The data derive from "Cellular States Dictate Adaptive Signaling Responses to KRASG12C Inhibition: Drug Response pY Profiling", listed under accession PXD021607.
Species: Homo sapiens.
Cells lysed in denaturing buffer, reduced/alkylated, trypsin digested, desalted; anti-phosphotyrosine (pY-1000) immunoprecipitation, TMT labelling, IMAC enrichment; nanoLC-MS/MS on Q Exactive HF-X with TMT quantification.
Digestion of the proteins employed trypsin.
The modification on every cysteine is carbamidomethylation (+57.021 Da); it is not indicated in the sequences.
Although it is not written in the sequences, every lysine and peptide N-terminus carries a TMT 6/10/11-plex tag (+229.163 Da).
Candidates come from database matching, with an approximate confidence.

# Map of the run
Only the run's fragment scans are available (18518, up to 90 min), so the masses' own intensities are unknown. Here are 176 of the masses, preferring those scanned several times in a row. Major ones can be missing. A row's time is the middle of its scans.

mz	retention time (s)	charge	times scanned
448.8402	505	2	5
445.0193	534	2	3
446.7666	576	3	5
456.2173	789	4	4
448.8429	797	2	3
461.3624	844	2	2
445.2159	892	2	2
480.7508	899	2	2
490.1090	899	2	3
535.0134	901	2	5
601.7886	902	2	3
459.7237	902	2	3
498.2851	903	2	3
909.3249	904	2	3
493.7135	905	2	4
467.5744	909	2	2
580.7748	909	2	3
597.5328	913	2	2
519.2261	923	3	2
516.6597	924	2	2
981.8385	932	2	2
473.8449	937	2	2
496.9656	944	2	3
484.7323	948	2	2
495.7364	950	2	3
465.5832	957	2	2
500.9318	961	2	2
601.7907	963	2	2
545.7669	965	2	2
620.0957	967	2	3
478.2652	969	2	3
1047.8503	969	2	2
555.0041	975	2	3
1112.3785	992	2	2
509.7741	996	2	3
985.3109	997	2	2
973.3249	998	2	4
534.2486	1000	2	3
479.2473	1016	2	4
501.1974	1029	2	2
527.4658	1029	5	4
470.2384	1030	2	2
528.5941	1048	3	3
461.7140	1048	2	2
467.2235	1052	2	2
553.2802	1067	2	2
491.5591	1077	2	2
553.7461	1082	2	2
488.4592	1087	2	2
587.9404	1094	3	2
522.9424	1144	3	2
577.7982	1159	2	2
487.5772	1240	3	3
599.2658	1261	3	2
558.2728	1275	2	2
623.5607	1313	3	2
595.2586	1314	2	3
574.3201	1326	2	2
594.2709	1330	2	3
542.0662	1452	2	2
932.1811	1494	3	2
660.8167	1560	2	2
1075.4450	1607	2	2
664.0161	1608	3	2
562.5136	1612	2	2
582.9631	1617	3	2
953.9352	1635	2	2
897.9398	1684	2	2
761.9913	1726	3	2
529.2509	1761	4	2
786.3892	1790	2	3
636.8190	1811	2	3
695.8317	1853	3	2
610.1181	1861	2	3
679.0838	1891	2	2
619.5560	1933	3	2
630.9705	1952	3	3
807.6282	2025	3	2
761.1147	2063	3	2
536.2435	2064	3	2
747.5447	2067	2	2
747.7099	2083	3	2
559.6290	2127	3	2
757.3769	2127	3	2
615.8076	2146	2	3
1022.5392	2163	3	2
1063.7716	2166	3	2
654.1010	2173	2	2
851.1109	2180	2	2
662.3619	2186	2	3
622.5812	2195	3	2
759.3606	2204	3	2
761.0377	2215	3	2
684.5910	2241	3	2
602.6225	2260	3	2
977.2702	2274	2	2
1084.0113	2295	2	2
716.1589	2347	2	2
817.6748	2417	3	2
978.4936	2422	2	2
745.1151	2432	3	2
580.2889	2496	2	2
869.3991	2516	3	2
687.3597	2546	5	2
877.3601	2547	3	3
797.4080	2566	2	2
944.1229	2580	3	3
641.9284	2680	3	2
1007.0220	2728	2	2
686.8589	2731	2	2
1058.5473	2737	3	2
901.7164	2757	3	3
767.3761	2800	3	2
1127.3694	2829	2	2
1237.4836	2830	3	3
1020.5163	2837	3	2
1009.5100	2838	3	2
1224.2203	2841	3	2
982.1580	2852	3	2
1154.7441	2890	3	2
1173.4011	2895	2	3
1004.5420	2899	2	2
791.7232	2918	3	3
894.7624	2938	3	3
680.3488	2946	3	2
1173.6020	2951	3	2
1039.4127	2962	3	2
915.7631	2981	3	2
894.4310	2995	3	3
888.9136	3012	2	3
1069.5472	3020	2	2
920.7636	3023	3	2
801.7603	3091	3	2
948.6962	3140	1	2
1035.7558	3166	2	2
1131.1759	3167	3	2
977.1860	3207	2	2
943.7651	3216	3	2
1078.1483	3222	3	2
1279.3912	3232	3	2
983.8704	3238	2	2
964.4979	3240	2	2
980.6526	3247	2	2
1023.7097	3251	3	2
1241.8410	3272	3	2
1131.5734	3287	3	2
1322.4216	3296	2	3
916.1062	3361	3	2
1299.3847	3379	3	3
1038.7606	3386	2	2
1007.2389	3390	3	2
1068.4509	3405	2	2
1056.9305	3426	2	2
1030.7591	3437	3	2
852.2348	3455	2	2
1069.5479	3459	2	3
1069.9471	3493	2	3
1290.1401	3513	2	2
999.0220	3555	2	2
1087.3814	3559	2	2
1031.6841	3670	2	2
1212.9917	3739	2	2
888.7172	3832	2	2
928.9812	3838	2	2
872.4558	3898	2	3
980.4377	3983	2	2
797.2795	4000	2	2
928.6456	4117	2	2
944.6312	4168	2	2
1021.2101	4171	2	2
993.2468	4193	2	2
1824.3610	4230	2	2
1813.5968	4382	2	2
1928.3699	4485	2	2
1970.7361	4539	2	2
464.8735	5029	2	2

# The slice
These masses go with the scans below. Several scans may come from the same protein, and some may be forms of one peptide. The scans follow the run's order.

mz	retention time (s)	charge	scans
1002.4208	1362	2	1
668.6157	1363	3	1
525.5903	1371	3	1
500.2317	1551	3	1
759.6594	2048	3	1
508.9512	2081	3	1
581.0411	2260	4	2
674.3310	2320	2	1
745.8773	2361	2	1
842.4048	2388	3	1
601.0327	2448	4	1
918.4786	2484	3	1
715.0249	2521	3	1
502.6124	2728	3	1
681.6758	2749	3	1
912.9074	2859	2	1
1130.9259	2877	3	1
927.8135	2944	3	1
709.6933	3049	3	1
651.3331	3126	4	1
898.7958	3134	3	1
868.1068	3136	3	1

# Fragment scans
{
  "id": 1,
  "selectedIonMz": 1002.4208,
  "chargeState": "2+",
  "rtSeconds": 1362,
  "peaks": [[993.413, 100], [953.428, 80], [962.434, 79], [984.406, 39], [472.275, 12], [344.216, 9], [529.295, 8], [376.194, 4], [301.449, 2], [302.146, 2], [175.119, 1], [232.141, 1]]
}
Ion assignments: 175.119: y1+ | 232.141: y2+ | 302.146: y3-NH3+ | 344.216: b1+ | 376.194: y4+ | 472.275: b2+ | 529.295: b3+ | 953.428: precursor-H3PO4++ | 993.413: precursor-H2O++
Proposed peptide: NQGGY(ph)GGSSSSSSYGSGR
Reliability: 35%
Alternatives: NQGGYGGSSSSSSY(ph)GSGR (confidence 20%); NQGGYGGSSSSS(ph)SYGSGR (confidence 5%); NQGGYGGSSSS(ph)SSYGSGR (confidence 5%)
The peaks do not settle the modification site.
Protein: Heterogeneous nuclear ribonucleoprotein A1 (HNRNPA1, P09651) (or a close relative), if the peptide is right

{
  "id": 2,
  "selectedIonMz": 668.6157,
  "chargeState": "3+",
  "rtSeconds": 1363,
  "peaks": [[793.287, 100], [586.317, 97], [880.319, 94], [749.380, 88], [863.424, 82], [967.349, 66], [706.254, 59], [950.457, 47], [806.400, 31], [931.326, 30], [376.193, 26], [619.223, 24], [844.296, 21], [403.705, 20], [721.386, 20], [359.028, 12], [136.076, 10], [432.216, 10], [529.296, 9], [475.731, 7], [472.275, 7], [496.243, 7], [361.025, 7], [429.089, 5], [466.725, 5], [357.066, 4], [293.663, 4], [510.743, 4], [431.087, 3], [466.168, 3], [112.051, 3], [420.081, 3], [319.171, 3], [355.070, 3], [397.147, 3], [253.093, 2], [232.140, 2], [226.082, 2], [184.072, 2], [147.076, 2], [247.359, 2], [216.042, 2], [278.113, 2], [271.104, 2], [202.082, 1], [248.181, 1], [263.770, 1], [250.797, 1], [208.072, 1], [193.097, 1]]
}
Ion assignments: 136.076: Imm-Y | 184.072: internal-GGS-H2O | 202.082: internal-GGS | 216.042: Imm-Y(ph) | 232.140: y2+ | 278.113: internal-GGY | 319.171: y3+ | 376.193: y4+ | 397.147: y7++ | 472.275: b2+ | 529.296: b3+ | 586.317: b4+ | 619.223: y5+ | 706.254: y6+ | 721.386: a5+ | 749.380: b5+ | 793.287: y7+ | 806.400: b6+ | 863.424: b7+ | 880.319: y8+ | 950.457: b8+ | 967.349: y9+
Proposed peptide: NQGGYGGSSSSSSY(ph)GSGR
Reliability: 99%
Protein: Heterogeneous nuclear ribonucleoprotein A1 (HNRNPA1, P09651) (or a close relative)

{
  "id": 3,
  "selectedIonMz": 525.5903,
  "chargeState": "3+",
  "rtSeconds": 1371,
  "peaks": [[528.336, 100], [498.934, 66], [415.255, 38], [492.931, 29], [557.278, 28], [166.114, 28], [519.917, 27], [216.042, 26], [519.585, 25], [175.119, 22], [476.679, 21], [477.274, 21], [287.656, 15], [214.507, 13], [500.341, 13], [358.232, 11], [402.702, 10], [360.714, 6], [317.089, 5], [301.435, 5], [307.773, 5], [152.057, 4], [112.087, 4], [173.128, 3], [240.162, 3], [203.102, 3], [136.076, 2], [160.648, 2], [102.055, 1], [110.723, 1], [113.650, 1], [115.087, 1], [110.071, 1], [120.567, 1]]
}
Ion assignments: 102.055: Imm-E | 112.087: Imm-R-NH3 | 136.076: Imm-Y | 166.114: y2++ | 175.119: y1+ | 216.042: Imm-Y(ph) | 287.656: y4++ | 358.232: b1+ | 402.702: y6++ | 415.255: b2+ | 492.931: precursor-H3PO4+++ | 500.341: a3+ | 519.585: precursor-H2O+++ | 519.917: precursor-NH3+++ | 528.336: b3+ | 557.278: y4-NH3+
Proposed peptide: QGIY(ph)TENERR
Reliability: 95%
Protein: G-protein coupled receptor 143 (GPR143, P51810)

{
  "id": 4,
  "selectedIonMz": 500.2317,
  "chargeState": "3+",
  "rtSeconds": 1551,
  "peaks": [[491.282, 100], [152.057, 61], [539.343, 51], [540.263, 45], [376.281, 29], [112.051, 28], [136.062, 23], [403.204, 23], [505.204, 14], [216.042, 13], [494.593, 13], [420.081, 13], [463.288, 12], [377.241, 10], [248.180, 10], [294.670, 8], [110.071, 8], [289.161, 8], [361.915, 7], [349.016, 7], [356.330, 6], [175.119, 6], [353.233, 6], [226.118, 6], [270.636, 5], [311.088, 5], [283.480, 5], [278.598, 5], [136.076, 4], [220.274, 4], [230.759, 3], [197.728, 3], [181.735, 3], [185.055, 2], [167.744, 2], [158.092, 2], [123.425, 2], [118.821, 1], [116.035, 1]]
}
Ion assignments: 110.071: Imm-H | 136.076: Imm-Y | 158.092: y1-NH3+ | 175.119: y1+ | 216.042: Imm-Y(ph) | 226.118: internal-PQ | 270.636: y4++ | 289.161: y2+ | 377.241: b1+ | 403.204: y3+ | 463.288: a2+ | 491.282: b2+ | 540.263: y4+
Proposed peptide: FNPQY(ph)HNNR
Reliability: 99%
Protein: SPATS2-like protein (SPATS2L, Q9NUQ6)

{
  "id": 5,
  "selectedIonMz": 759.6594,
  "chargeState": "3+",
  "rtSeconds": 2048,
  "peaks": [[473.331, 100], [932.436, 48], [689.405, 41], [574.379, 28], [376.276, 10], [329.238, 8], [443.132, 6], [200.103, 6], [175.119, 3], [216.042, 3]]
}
Ion assignments: 200.103: internal-AQ | 216.042: Imm-Y(ph) | 376.276: y1+ | 443.132: internal-AQY(ph) | 473.331: y2+ | 574.379: y3+ | 689.405: y4+ | 932.436: y5+
Proposed peptide: TDSCS(ph)SAQAQY(ph)DTPK
Reliability: 25%
Alternatives: T(ph)DSCSSAQAQY(ph)DTPK (confidence 25%); TDSCSS(ph)AQAQY(ph)DTPK (confidence 20%); TDS(ph)CSSAQAQY(ph)DTPK (confidence 20%)
The peaks do not settle the modification site.
Protein: Discoidin, CUB and LCCL domain-containing protein 2 (DCBLD2, Q96PD2)

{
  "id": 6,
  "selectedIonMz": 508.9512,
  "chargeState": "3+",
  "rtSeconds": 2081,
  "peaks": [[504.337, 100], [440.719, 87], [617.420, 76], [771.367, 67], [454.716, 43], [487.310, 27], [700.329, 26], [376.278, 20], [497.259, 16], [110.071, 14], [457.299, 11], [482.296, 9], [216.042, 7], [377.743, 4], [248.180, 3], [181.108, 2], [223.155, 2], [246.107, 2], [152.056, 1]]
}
Ion assignments: 110.071: Imm-H | 216.042: Imm-Y(ph) | 376.278: y1+ | 377.743: y4++ | 454.716: b5++ | 457.299: b2+ | 487.310: y2-NH3+ | 504.337: y2+ | 617.420: y3+ | 700.329: b3+ | 771.367: b4+
Proposed peptide: NLY(ph)AHIQK
Reliability: 99%
Protein: Receptor-type tyrosine-protein phosphatase F (PTPRF, P10586)

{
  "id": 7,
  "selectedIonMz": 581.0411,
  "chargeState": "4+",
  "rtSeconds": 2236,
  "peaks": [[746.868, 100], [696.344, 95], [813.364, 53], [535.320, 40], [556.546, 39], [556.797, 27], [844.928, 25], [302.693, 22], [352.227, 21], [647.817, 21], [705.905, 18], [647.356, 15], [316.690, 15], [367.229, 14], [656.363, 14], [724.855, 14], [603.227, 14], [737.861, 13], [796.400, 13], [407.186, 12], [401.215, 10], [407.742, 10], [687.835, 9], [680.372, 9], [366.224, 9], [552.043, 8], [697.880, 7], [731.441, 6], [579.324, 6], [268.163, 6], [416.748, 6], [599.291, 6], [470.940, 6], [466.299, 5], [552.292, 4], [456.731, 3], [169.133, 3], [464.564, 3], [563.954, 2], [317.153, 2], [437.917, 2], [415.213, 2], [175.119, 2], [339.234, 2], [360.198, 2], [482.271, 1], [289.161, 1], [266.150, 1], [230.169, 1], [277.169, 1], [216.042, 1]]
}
Ion assignments: 175.119: y1+ | 216.042: Imm-Y(ph) | 230.169: cleaved tag | 268.163: b3-H3PO4++ | 289.161: y2+ | 316.690: b4-H3PO4++ | 317.153: b3++ | 339.234: a1+ | 360.198: y3+ | 366.224: b5-H3PO4++ | 367.229: b1+ | 407.186: y6++ | 415.213: b5++ | 416.748: b6-H3PO4++ | 456.731: b6-H2O++ | 464.564: y11+++ | 466.299: b2+ | 482.271: internal-PREV | 535.320: b3-H3PO4+ | 556.546: precursor-H3PO4++++ | 556.797: precursor-H3PO4++++ isotope | 579.324: internal-PPREV | 599.291: y9++ | 603.227: y4+ | 647.817: y10++ | 687.835: y11-NH3++ | 696.344: y11++ | 705.905: b11-H3PO4++ | 731.441: b5-H3PO4+ | 737.861: y12-H2O++ | 746.868: y12++ | 796.400: y13++ | 813.364: y6+ | 844.928: y14++
Proposed peptide: HVS(ph)PVTPPREVPIY(ph)ANR
Reliability: 99%
Protein: Disintegrin and metalloproteinase domain-containing protein 9 (ADAM9, Q13443)

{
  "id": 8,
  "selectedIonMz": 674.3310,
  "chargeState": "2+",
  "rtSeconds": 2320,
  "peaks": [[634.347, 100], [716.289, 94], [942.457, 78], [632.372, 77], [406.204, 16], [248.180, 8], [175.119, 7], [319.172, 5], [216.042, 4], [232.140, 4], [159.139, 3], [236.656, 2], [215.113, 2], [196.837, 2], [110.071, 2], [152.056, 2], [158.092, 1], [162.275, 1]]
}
Ion assignments: 158.092: y1-NH3+ | 175.119: y1+ | 215.113: y2-NH3+ | 216.042: Imm-Y(ph) | 232.140: y2+ | 319.172: y3+ | 406.204: y4+ | 632.372: y6+ | 716.289: b4+ | 942.457: b6+
Proposed peptide: GY(ph)ADLISSGR
Reliability: 99%
Protein: Phospholipid-transporting ATPase IC (ATP8B1, O43520)

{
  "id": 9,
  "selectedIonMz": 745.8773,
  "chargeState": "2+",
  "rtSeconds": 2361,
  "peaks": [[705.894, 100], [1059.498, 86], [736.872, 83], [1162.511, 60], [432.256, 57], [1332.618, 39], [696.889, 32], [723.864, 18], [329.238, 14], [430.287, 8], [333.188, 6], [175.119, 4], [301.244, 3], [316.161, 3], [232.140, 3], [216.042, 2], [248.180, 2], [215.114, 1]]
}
Ion assignments: 175.119: y1+ | 215.114: y2-NH3+ | 216.042: Imm-Y(ph) | 232.140: y2+ | 301.244: a1+ | 316.161: y3-NH3+ | 329.238: b1+ | 333.188: y3+ | 430.287: b2+ | 432.256: y4+ | 696.889: precursor-H3PO4++ | 736.872: precursor-H2O++ | 1059.498: b7+ | 1162.511: y10+
Proposed peptide: VTAY(ph)TVDVTGR
Reliability: 99%
Protein: Neuroblast differentiation-associated protein AHNAK (AHNAK, Q09666)

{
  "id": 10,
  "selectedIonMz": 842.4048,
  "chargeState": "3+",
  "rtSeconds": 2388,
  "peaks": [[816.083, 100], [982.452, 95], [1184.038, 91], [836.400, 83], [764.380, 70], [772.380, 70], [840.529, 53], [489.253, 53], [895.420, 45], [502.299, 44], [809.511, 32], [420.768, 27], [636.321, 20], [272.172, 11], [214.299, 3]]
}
Ion assignments: 272.172: y2+ | 420.768: y5++ | 489.253: b3+ | 502.299: y6++ | 636.321: b4+ | 764.380: b5+ | 772.380: y10++ | 836.400: precursor-H2O+++ | 840.529: y5+ | 895.420: b6+ | 982.452: b7+
Proposed peptide: SGDFQMSPY(ph)AEYPKNPR
Reliability: 75%
Alternatives: SGDFQMSPYAEY(ph)PKNPR (confidence 25%)
The peaks do not settle the modification site.
Protein: Protein HEG homolog 1 (HEG1, Q9ULI3)

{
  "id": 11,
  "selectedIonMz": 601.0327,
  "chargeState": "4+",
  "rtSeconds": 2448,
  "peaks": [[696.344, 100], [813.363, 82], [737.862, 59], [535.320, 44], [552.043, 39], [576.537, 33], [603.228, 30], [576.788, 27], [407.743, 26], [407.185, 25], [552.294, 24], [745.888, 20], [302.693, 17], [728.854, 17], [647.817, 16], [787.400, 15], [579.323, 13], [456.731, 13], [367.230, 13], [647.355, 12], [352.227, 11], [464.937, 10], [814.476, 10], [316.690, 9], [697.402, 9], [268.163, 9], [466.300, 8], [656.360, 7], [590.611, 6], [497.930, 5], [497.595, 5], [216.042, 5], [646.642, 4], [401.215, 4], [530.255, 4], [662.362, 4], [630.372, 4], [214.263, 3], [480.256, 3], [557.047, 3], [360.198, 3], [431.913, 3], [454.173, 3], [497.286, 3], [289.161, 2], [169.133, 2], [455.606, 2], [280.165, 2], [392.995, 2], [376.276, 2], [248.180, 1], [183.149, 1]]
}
Relative to scan 7, this peptide measures about 79.97 Da heavier. Shared peaks include scan 7's b2+, y2+, y3+, y4+, y6+, y6++, y10++ and y11++.
Ion assignments: 216.042: Imm-Y(ph) | 268.163: b3-H3PO4++ | 289.161: y2+ | 316.690: b4-H3PO4++ | 360.198: y3+ | 367.230: b1+ | 407.185: y6++ | 454.173: internal-PIY(ph) | 456.731: b6-H3PO4++ | 466.300: b2+ | 480.256: internal-PPRE | 530.255: b11+++ | 535.320: b3-H3PO4+ | 576.537: precursor-H3PO4++++ | 576.788: precursor-H3PO4++++ isotope | 579.323: internal-PPREV | 603.228: y4+ | 647.817: y10++ | 696.344: y11++ | 737.862: y12-H3PO4++ | 745.888: b11-H3PO4++ | 787.400: y13-H3PO4++ | 813.363: y6+
Proposed peptide: HVS(ph)PVT(ph)PPREVPIY(ph)ANR
Reliability: 99%
Protein: Disintegrin and metalloproteinase domain-containing protein 9 (ADAM9, Q13443)

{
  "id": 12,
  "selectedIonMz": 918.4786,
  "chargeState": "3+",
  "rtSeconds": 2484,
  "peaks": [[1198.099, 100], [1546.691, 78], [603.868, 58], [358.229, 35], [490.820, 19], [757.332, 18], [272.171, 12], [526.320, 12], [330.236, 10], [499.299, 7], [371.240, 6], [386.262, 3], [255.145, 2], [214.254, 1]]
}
Ion assignments: 255.145: y2-NH3+ | 272.171: y2+ | 330.236: a1+ | 358.229: b1+ | 371.240: y3+ | 490.820: b5++ | 499.299: y4+ | 526.320: b3+ | 603.868: b7++ | 1198.099: y19++ | 1546.691: y13+
Proposed peptide: QPAPKPEPSFSEY(ph)ASVQVPR at M+1
Reliability: 85%
Protein: Tyrosine-protein phosphatase non-receptor type substrate 1 (SIRPA, P78324)

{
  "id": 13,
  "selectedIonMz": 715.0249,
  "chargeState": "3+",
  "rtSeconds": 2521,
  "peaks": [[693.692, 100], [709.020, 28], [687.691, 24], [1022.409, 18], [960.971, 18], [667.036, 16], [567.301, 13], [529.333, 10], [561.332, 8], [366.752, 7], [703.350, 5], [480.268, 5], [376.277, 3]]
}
Ion assignments: 366.752: y4++ | 376.277: y1+ | 480.268: b2+ | 529.333: y7-CH4SO++ | 561.332: y7++ | 567.301: b3+ | 693.692: precursor-CH4SO+++ | 709.020: precursor-H2O+++ | 1022.409: b6+
Proposed peptide: SYSPY(ph)DM(ox)LESIRK
Reliability: 90%
Protein: Annexin A2 (ANXA2, P07355) (or a close relative)

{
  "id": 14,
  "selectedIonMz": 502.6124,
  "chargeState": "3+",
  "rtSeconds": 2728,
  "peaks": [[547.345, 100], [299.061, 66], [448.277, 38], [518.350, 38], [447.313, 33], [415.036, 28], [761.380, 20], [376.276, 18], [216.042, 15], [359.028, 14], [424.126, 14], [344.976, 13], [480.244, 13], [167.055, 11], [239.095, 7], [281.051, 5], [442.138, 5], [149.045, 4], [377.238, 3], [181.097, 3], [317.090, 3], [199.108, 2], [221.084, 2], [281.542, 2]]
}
Ion assignments: 181.097: internal-PT-H2O | 199.108: internal-PT | 216.042: Imm-Y(ph) | 376.276: y1+ | 377.238: b1+ | 424.126: internal-PTY(ph)-H2O | 442.138: internal-PTY(ph) | 447.313: y2+ | 448.277: b2+ | 480.244: y6++ | 518.350: y3+ | 547.345: b3+ | 761.380: y4+
Proposed peptide: FAVPTY(ph)AAK
Reliability: 98%
Protein: Disintegrin and metalloproteinase domain-containing protein 9 (ADAM9, Q13443)

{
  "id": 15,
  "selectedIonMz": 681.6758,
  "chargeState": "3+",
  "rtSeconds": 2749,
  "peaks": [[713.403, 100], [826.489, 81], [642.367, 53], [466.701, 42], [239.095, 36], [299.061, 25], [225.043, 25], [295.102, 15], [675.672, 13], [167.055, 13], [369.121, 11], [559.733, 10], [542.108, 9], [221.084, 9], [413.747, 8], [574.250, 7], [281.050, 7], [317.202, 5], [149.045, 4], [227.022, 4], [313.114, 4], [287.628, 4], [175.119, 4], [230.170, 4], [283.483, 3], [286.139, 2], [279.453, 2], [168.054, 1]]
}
Ion assignments: 175.119: y1+ | 230.170: cleaved tag | 286.139: internal-VAD | 287.628: y3++ | 317.202: b1+ | 466.701: y7++ | 559.733: y9++ | 574.250: y3+ | 642.367: b4+ | 675.672: precursor-H2O+++ | 713.403: b5+ | 826.489: b6+
Proposed peptide: SPLDAIVADGTAEY(ph)RR
Reliability: 99%
Protein: Phospholipid-transporting ATPase IC (ATP8B1, O43520)

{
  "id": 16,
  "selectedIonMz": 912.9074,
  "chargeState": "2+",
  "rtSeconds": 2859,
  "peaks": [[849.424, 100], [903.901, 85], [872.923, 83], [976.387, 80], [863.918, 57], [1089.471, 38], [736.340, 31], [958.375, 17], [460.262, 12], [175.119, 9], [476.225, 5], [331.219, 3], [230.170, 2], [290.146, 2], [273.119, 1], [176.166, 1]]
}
Ion assignments: 175.119: y1+ | 230.170: cleaved tag | 273.119: y2-NH3+ | 290.146: y2+ | 331.219: b1+ | 460.262: b2+ | 476.225: y3+ | 736.340: y5+ | 849.424: y6+ | 863.918: precursor-H3PO4++ | 903.901: precursor-H2O++ | 958.375: b6-H2O+ | 976.387: b6+ | 1089.471: b7+
Proposed peptide: TEGTY(ph)DLPYWDR
Reliability: 98%
Protein: Discoidin, CUB and LCCL domain-containing protein 2 (DCBLD2, Q96PD2)

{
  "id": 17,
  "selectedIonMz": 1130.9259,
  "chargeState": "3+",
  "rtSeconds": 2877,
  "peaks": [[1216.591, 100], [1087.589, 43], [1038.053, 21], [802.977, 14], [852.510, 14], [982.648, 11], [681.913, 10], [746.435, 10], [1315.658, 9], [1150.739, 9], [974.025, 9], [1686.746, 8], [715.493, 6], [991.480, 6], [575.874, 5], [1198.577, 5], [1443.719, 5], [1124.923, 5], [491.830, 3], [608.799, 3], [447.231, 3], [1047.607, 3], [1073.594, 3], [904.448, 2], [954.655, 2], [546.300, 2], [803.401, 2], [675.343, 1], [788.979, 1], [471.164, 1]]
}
Ion assignments: 447.231: y5+ | 471.164: internal-VY(ph)Q | 491.830: b6++ | 546.300: y6+ | 575.874: b8++ | 608.799: y12++ | 675.343: y7+ | 681.913: b10++ | 715.493: b3+ | 746.435: b11++ | 802.977: b12++ | 803.401: y8+ | 852.510: b13++ | 904.448: y9+ | 954.655: a6+ | 974.025: b14++ | 982.648: b6+ | 991.480: y10+ | 1038.053: b15++ | 1087.589: b16++ | 1124.923: precursor-NH3+++ | 1150.739: b8+ | 1198.577: y12-H2O+ | 1216.591: y12+ | 1315.658: y13+ | 1443.719: y14+ | 1686.746: y15+
Proposed peptide: AGKPGLPAPDELVY(ph)QVPQSTQEVSGAGR at M+1
Reliability: 99%
Protein: Discoidin, CUB and LCCL domain-containing protein 2 (DCBLD2, Q96PD2)

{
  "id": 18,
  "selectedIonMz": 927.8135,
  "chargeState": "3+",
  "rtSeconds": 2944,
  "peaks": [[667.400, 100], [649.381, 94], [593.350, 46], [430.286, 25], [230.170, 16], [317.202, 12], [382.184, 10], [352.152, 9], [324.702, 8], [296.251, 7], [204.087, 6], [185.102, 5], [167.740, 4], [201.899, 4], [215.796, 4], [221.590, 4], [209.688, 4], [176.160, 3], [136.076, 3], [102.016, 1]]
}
Ion assignments: 136.076: Imm-Y | 230.170: cleaved tag | 317.202: b1+ | 430.286: b2+ | 593.350: b3+ | 649.381: y7++ | 667.400: y3+
Proposed peptide: SLYYY(ph)IQQDTKGDYQK at M+1
Reliability: 55%
Alternatives: SLYY(ph)YIQQDTKGDYQK at M+1 (confidence 30%)
The peaks do not settle the modification site.
Protein: Annexin A2 (ANXA2, P07355) (or a close relative), if the peptide is right

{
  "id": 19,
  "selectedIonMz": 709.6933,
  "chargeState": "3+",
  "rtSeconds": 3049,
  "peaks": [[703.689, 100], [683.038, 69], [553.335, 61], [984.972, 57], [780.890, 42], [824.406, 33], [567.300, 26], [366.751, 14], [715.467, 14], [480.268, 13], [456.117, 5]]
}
Relative to scan 13, this peptide measures about 15.99 Da lighter. The peaks in common include scan 13's b2+, b3+ and y4++. Moved by the same mass, divided by the ion's charge: that scan's y7++ to 553.335.
Ion assignments: 366.751: y4++ | 456.117: internal-PY(ph)D | 480.268: b2+ | 553.335: y7++ | 567.300: b3+ | 703.689: precursor-H2O+++ | 715.467: y4-NH3+ | 780.890: y10++ | 824.406: y11++
Proposed peptide: SYSPY(ph)DMLESIRK
Reliability: 90%
Protein: Annexin A2 (ANXA2, P07355) (or a close relative)

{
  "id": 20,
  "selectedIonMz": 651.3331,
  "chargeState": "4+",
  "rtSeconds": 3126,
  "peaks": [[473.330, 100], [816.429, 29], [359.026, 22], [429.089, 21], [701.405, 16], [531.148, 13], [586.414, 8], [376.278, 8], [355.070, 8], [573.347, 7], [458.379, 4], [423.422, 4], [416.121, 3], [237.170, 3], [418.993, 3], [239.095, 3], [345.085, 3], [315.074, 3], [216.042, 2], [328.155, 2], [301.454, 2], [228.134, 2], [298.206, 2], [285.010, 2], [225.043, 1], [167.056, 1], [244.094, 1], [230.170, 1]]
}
Ion assignments: 216.042: Imm-Y(ph) | 228.134: internal-LN | 230.170: cleaved tag | 237.170: y2++ | 244.094: internal-QD | 315.074: internal-Y(ph)A | 345.085: internal-TY(ph) | 376.278: y1+ | 416.121: internal-TY(ph)A | 473.330: y2+ | 531.148: internal-TY(ph)AD | 573.347: b3+ | 586.414: y3+ | 701.405: b4+ | 816.429: b5+
Proposed peptide: EITQDTNDITY(ph)ADLNLPK
Reliability: 70%
Alternatives: EITQDTNDIT(ph)YADLNLPK (confidence 15%); EITQDT(ph)NDITYADLNLPK (confidence 5%)
The peaks do not settle the modification site.
Protein: Tyrosine-protein phosphatase non-receptor type substrate 1 (SIRPA, P78324)

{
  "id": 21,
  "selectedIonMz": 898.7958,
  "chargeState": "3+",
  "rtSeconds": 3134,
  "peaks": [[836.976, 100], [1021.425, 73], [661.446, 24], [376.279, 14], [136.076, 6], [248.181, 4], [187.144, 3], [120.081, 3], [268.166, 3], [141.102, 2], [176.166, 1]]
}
Ion assignments: 120.081: Imm-F | 136.076: Imm-Y | 376.279: y1+ | 661.446: y4+ | 836.976: y13++ | 1021.425: b6+
Proposed peptide: AY(ph)TNFDAERDALNIETAIK at M+1
Reliability: 60%
Protein: Annexin A2 (ANXA2, P07355) (or a close relative), if the peptide is right

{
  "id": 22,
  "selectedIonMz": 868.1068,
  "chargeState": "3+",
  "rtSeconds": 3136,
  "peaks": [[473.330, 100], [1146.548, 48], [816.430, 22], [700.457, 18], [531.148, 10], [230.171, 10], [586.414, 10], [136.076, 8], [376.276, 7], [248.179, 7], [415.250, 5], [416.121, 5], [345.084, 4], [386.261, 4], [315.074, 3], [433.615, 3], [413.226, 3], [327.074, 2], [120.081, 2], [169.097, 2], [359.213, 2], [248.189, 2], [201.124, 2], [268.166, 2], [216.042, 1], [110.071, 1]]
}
Ion assignments: 136.076: Imm-Y | 216.042: Imm-Y(ph) | 230.171: cleaved tag | 315.074: internal-Y(ph)A | 327.074: internal-TY(ph)-H2O | 345.084: internal-TY(ph) | 359.213: b1+ | 376.276: y1+ | 416.121: internal-TY(ph)A | 473.330: y2+ | 531.148: internal-TY(ph)AD | 586.414: y3+ | 700.457: y4+ | 816.430: b5+ | 1146.548: b8+
Proposed peptide: EITQDTNDITY(ph)ADLNLPK
Reliability: 75%
Alternatives: EITQDTNDIT(ph)YADLNLPK (confidence 15%)
The peaks do not settle the modification site.
Protein: Tyrosine-protein phosphatase non-receptor type substrate 1 (SIRPA, P78324)

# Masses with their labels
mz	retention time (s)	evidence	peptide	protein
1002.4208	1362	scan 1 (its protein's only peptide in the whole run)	NQGGY(ph)GGSSSSSSYGSGR (only a guess)	HNRNPA1 (or a close relative), if the peptide is right (rests on one peptide)
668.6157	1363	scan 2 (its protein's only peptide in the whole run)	NQGGYGGSSSSSSY(ph)GSGR	HNRNPA1 (or a close relative) (rests on one peptide)
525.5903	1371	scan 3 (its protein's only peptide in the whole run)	QGIY(ph)TENERR	GPR143 (rests on one peptide)
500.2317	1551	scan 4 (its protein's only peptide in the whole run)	FNPQY(ph)HNNR	SPATS2L (rests on one peptide)
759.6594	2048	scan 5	TDSCS(ph)SAQAQY(ph)DTPK (site uncertain)	DCBLD2
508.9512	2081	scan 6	NLY(ph)AHIQK	PTPRF
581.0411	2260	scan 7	HVS(ph)PVTPPREVPIY(ph)ANR	ADAM9
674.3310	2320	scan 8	GY(ph)ADLISSGR	ATP8B1
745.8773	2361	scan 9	VTAY(ph)TVDVTGR	AHNAK
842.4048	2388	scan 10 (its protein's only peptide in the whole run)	SGDFQMSPY(ph)AEYPKNPR (site uncertain)	HEG1 (rests on one peptide)
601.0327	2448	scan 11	HVS(ph)PVT(ph)PPREVPIY(ph)ANR	ADAM9
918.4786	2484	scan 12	QPAPKPEPSFSEY(ph)ASVQVPR at M+1	SIRPA
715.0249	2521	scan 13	SYSPY(ph)DM(ox)LESIRK	ANXA2 (or a close relative)
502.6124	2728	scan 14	FAVPTY(ph)AAK	ADAM9
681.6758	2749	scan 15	SPLDAIVADGTAEY(ph)RR	ATP8B1
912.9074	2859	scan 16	TEGTY(ph)DLPYWDR	DCBLD2
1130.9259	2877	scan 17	AGKPGLPAPDELVY(ph)QVPQSTQEVSGAGR at M+1	DCBLD2
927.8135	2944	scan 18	SLYYY(ph)IQQDTKGDYQK at M+1 (uncertain)	ANXA2 (or a close relative), if the peptide is right
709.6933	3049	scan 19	SYSPY(ph)DMLESIRK	ANXA2 (or a close relative)
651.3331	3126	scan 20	EITQDTNDITY(ph)ADLNLPK (site uncertain)	SIRPA
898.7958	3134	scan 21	AY(ph)TNFDAERDALNIETAIK at M+1 (uncertain)	ANXA2 (or a close relative), if the peptide is right
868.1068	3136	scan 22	EITQDTNDITY(ph)ADLNLPK (site uncertain)	SIRPA

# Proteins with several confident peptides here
- Scans 5, 16 and 17: 3 peptides of Discoidin, CUB and LCCL domain-containing protein 2 (DCBLD2, Q96PD2). These scans cover residues 561-572 and 722-764 of its 775 residues.
- Scans 7, 11 and 14: 2 peptides of Disintegrin and metalloproteinase domain-containing protein 9 (ADAM9, Q13443). These scans cover residues 756-781 of its 819 residues.
- Scans 8 and 15: 2 peptides of Phospholipid-transporting ATPase IC (ATP8B1, O43520). These scans cover residues 1216-1225 and 1232-1247 of its 1251 residues.
- Scans 12, 20 and 22: 2 peptides of Tyrosine-protein phosphatase non-receptor type substrate 1 (SIRPA, P78324). These scans cover residues 419-436 and 484-503 of its 504 residues.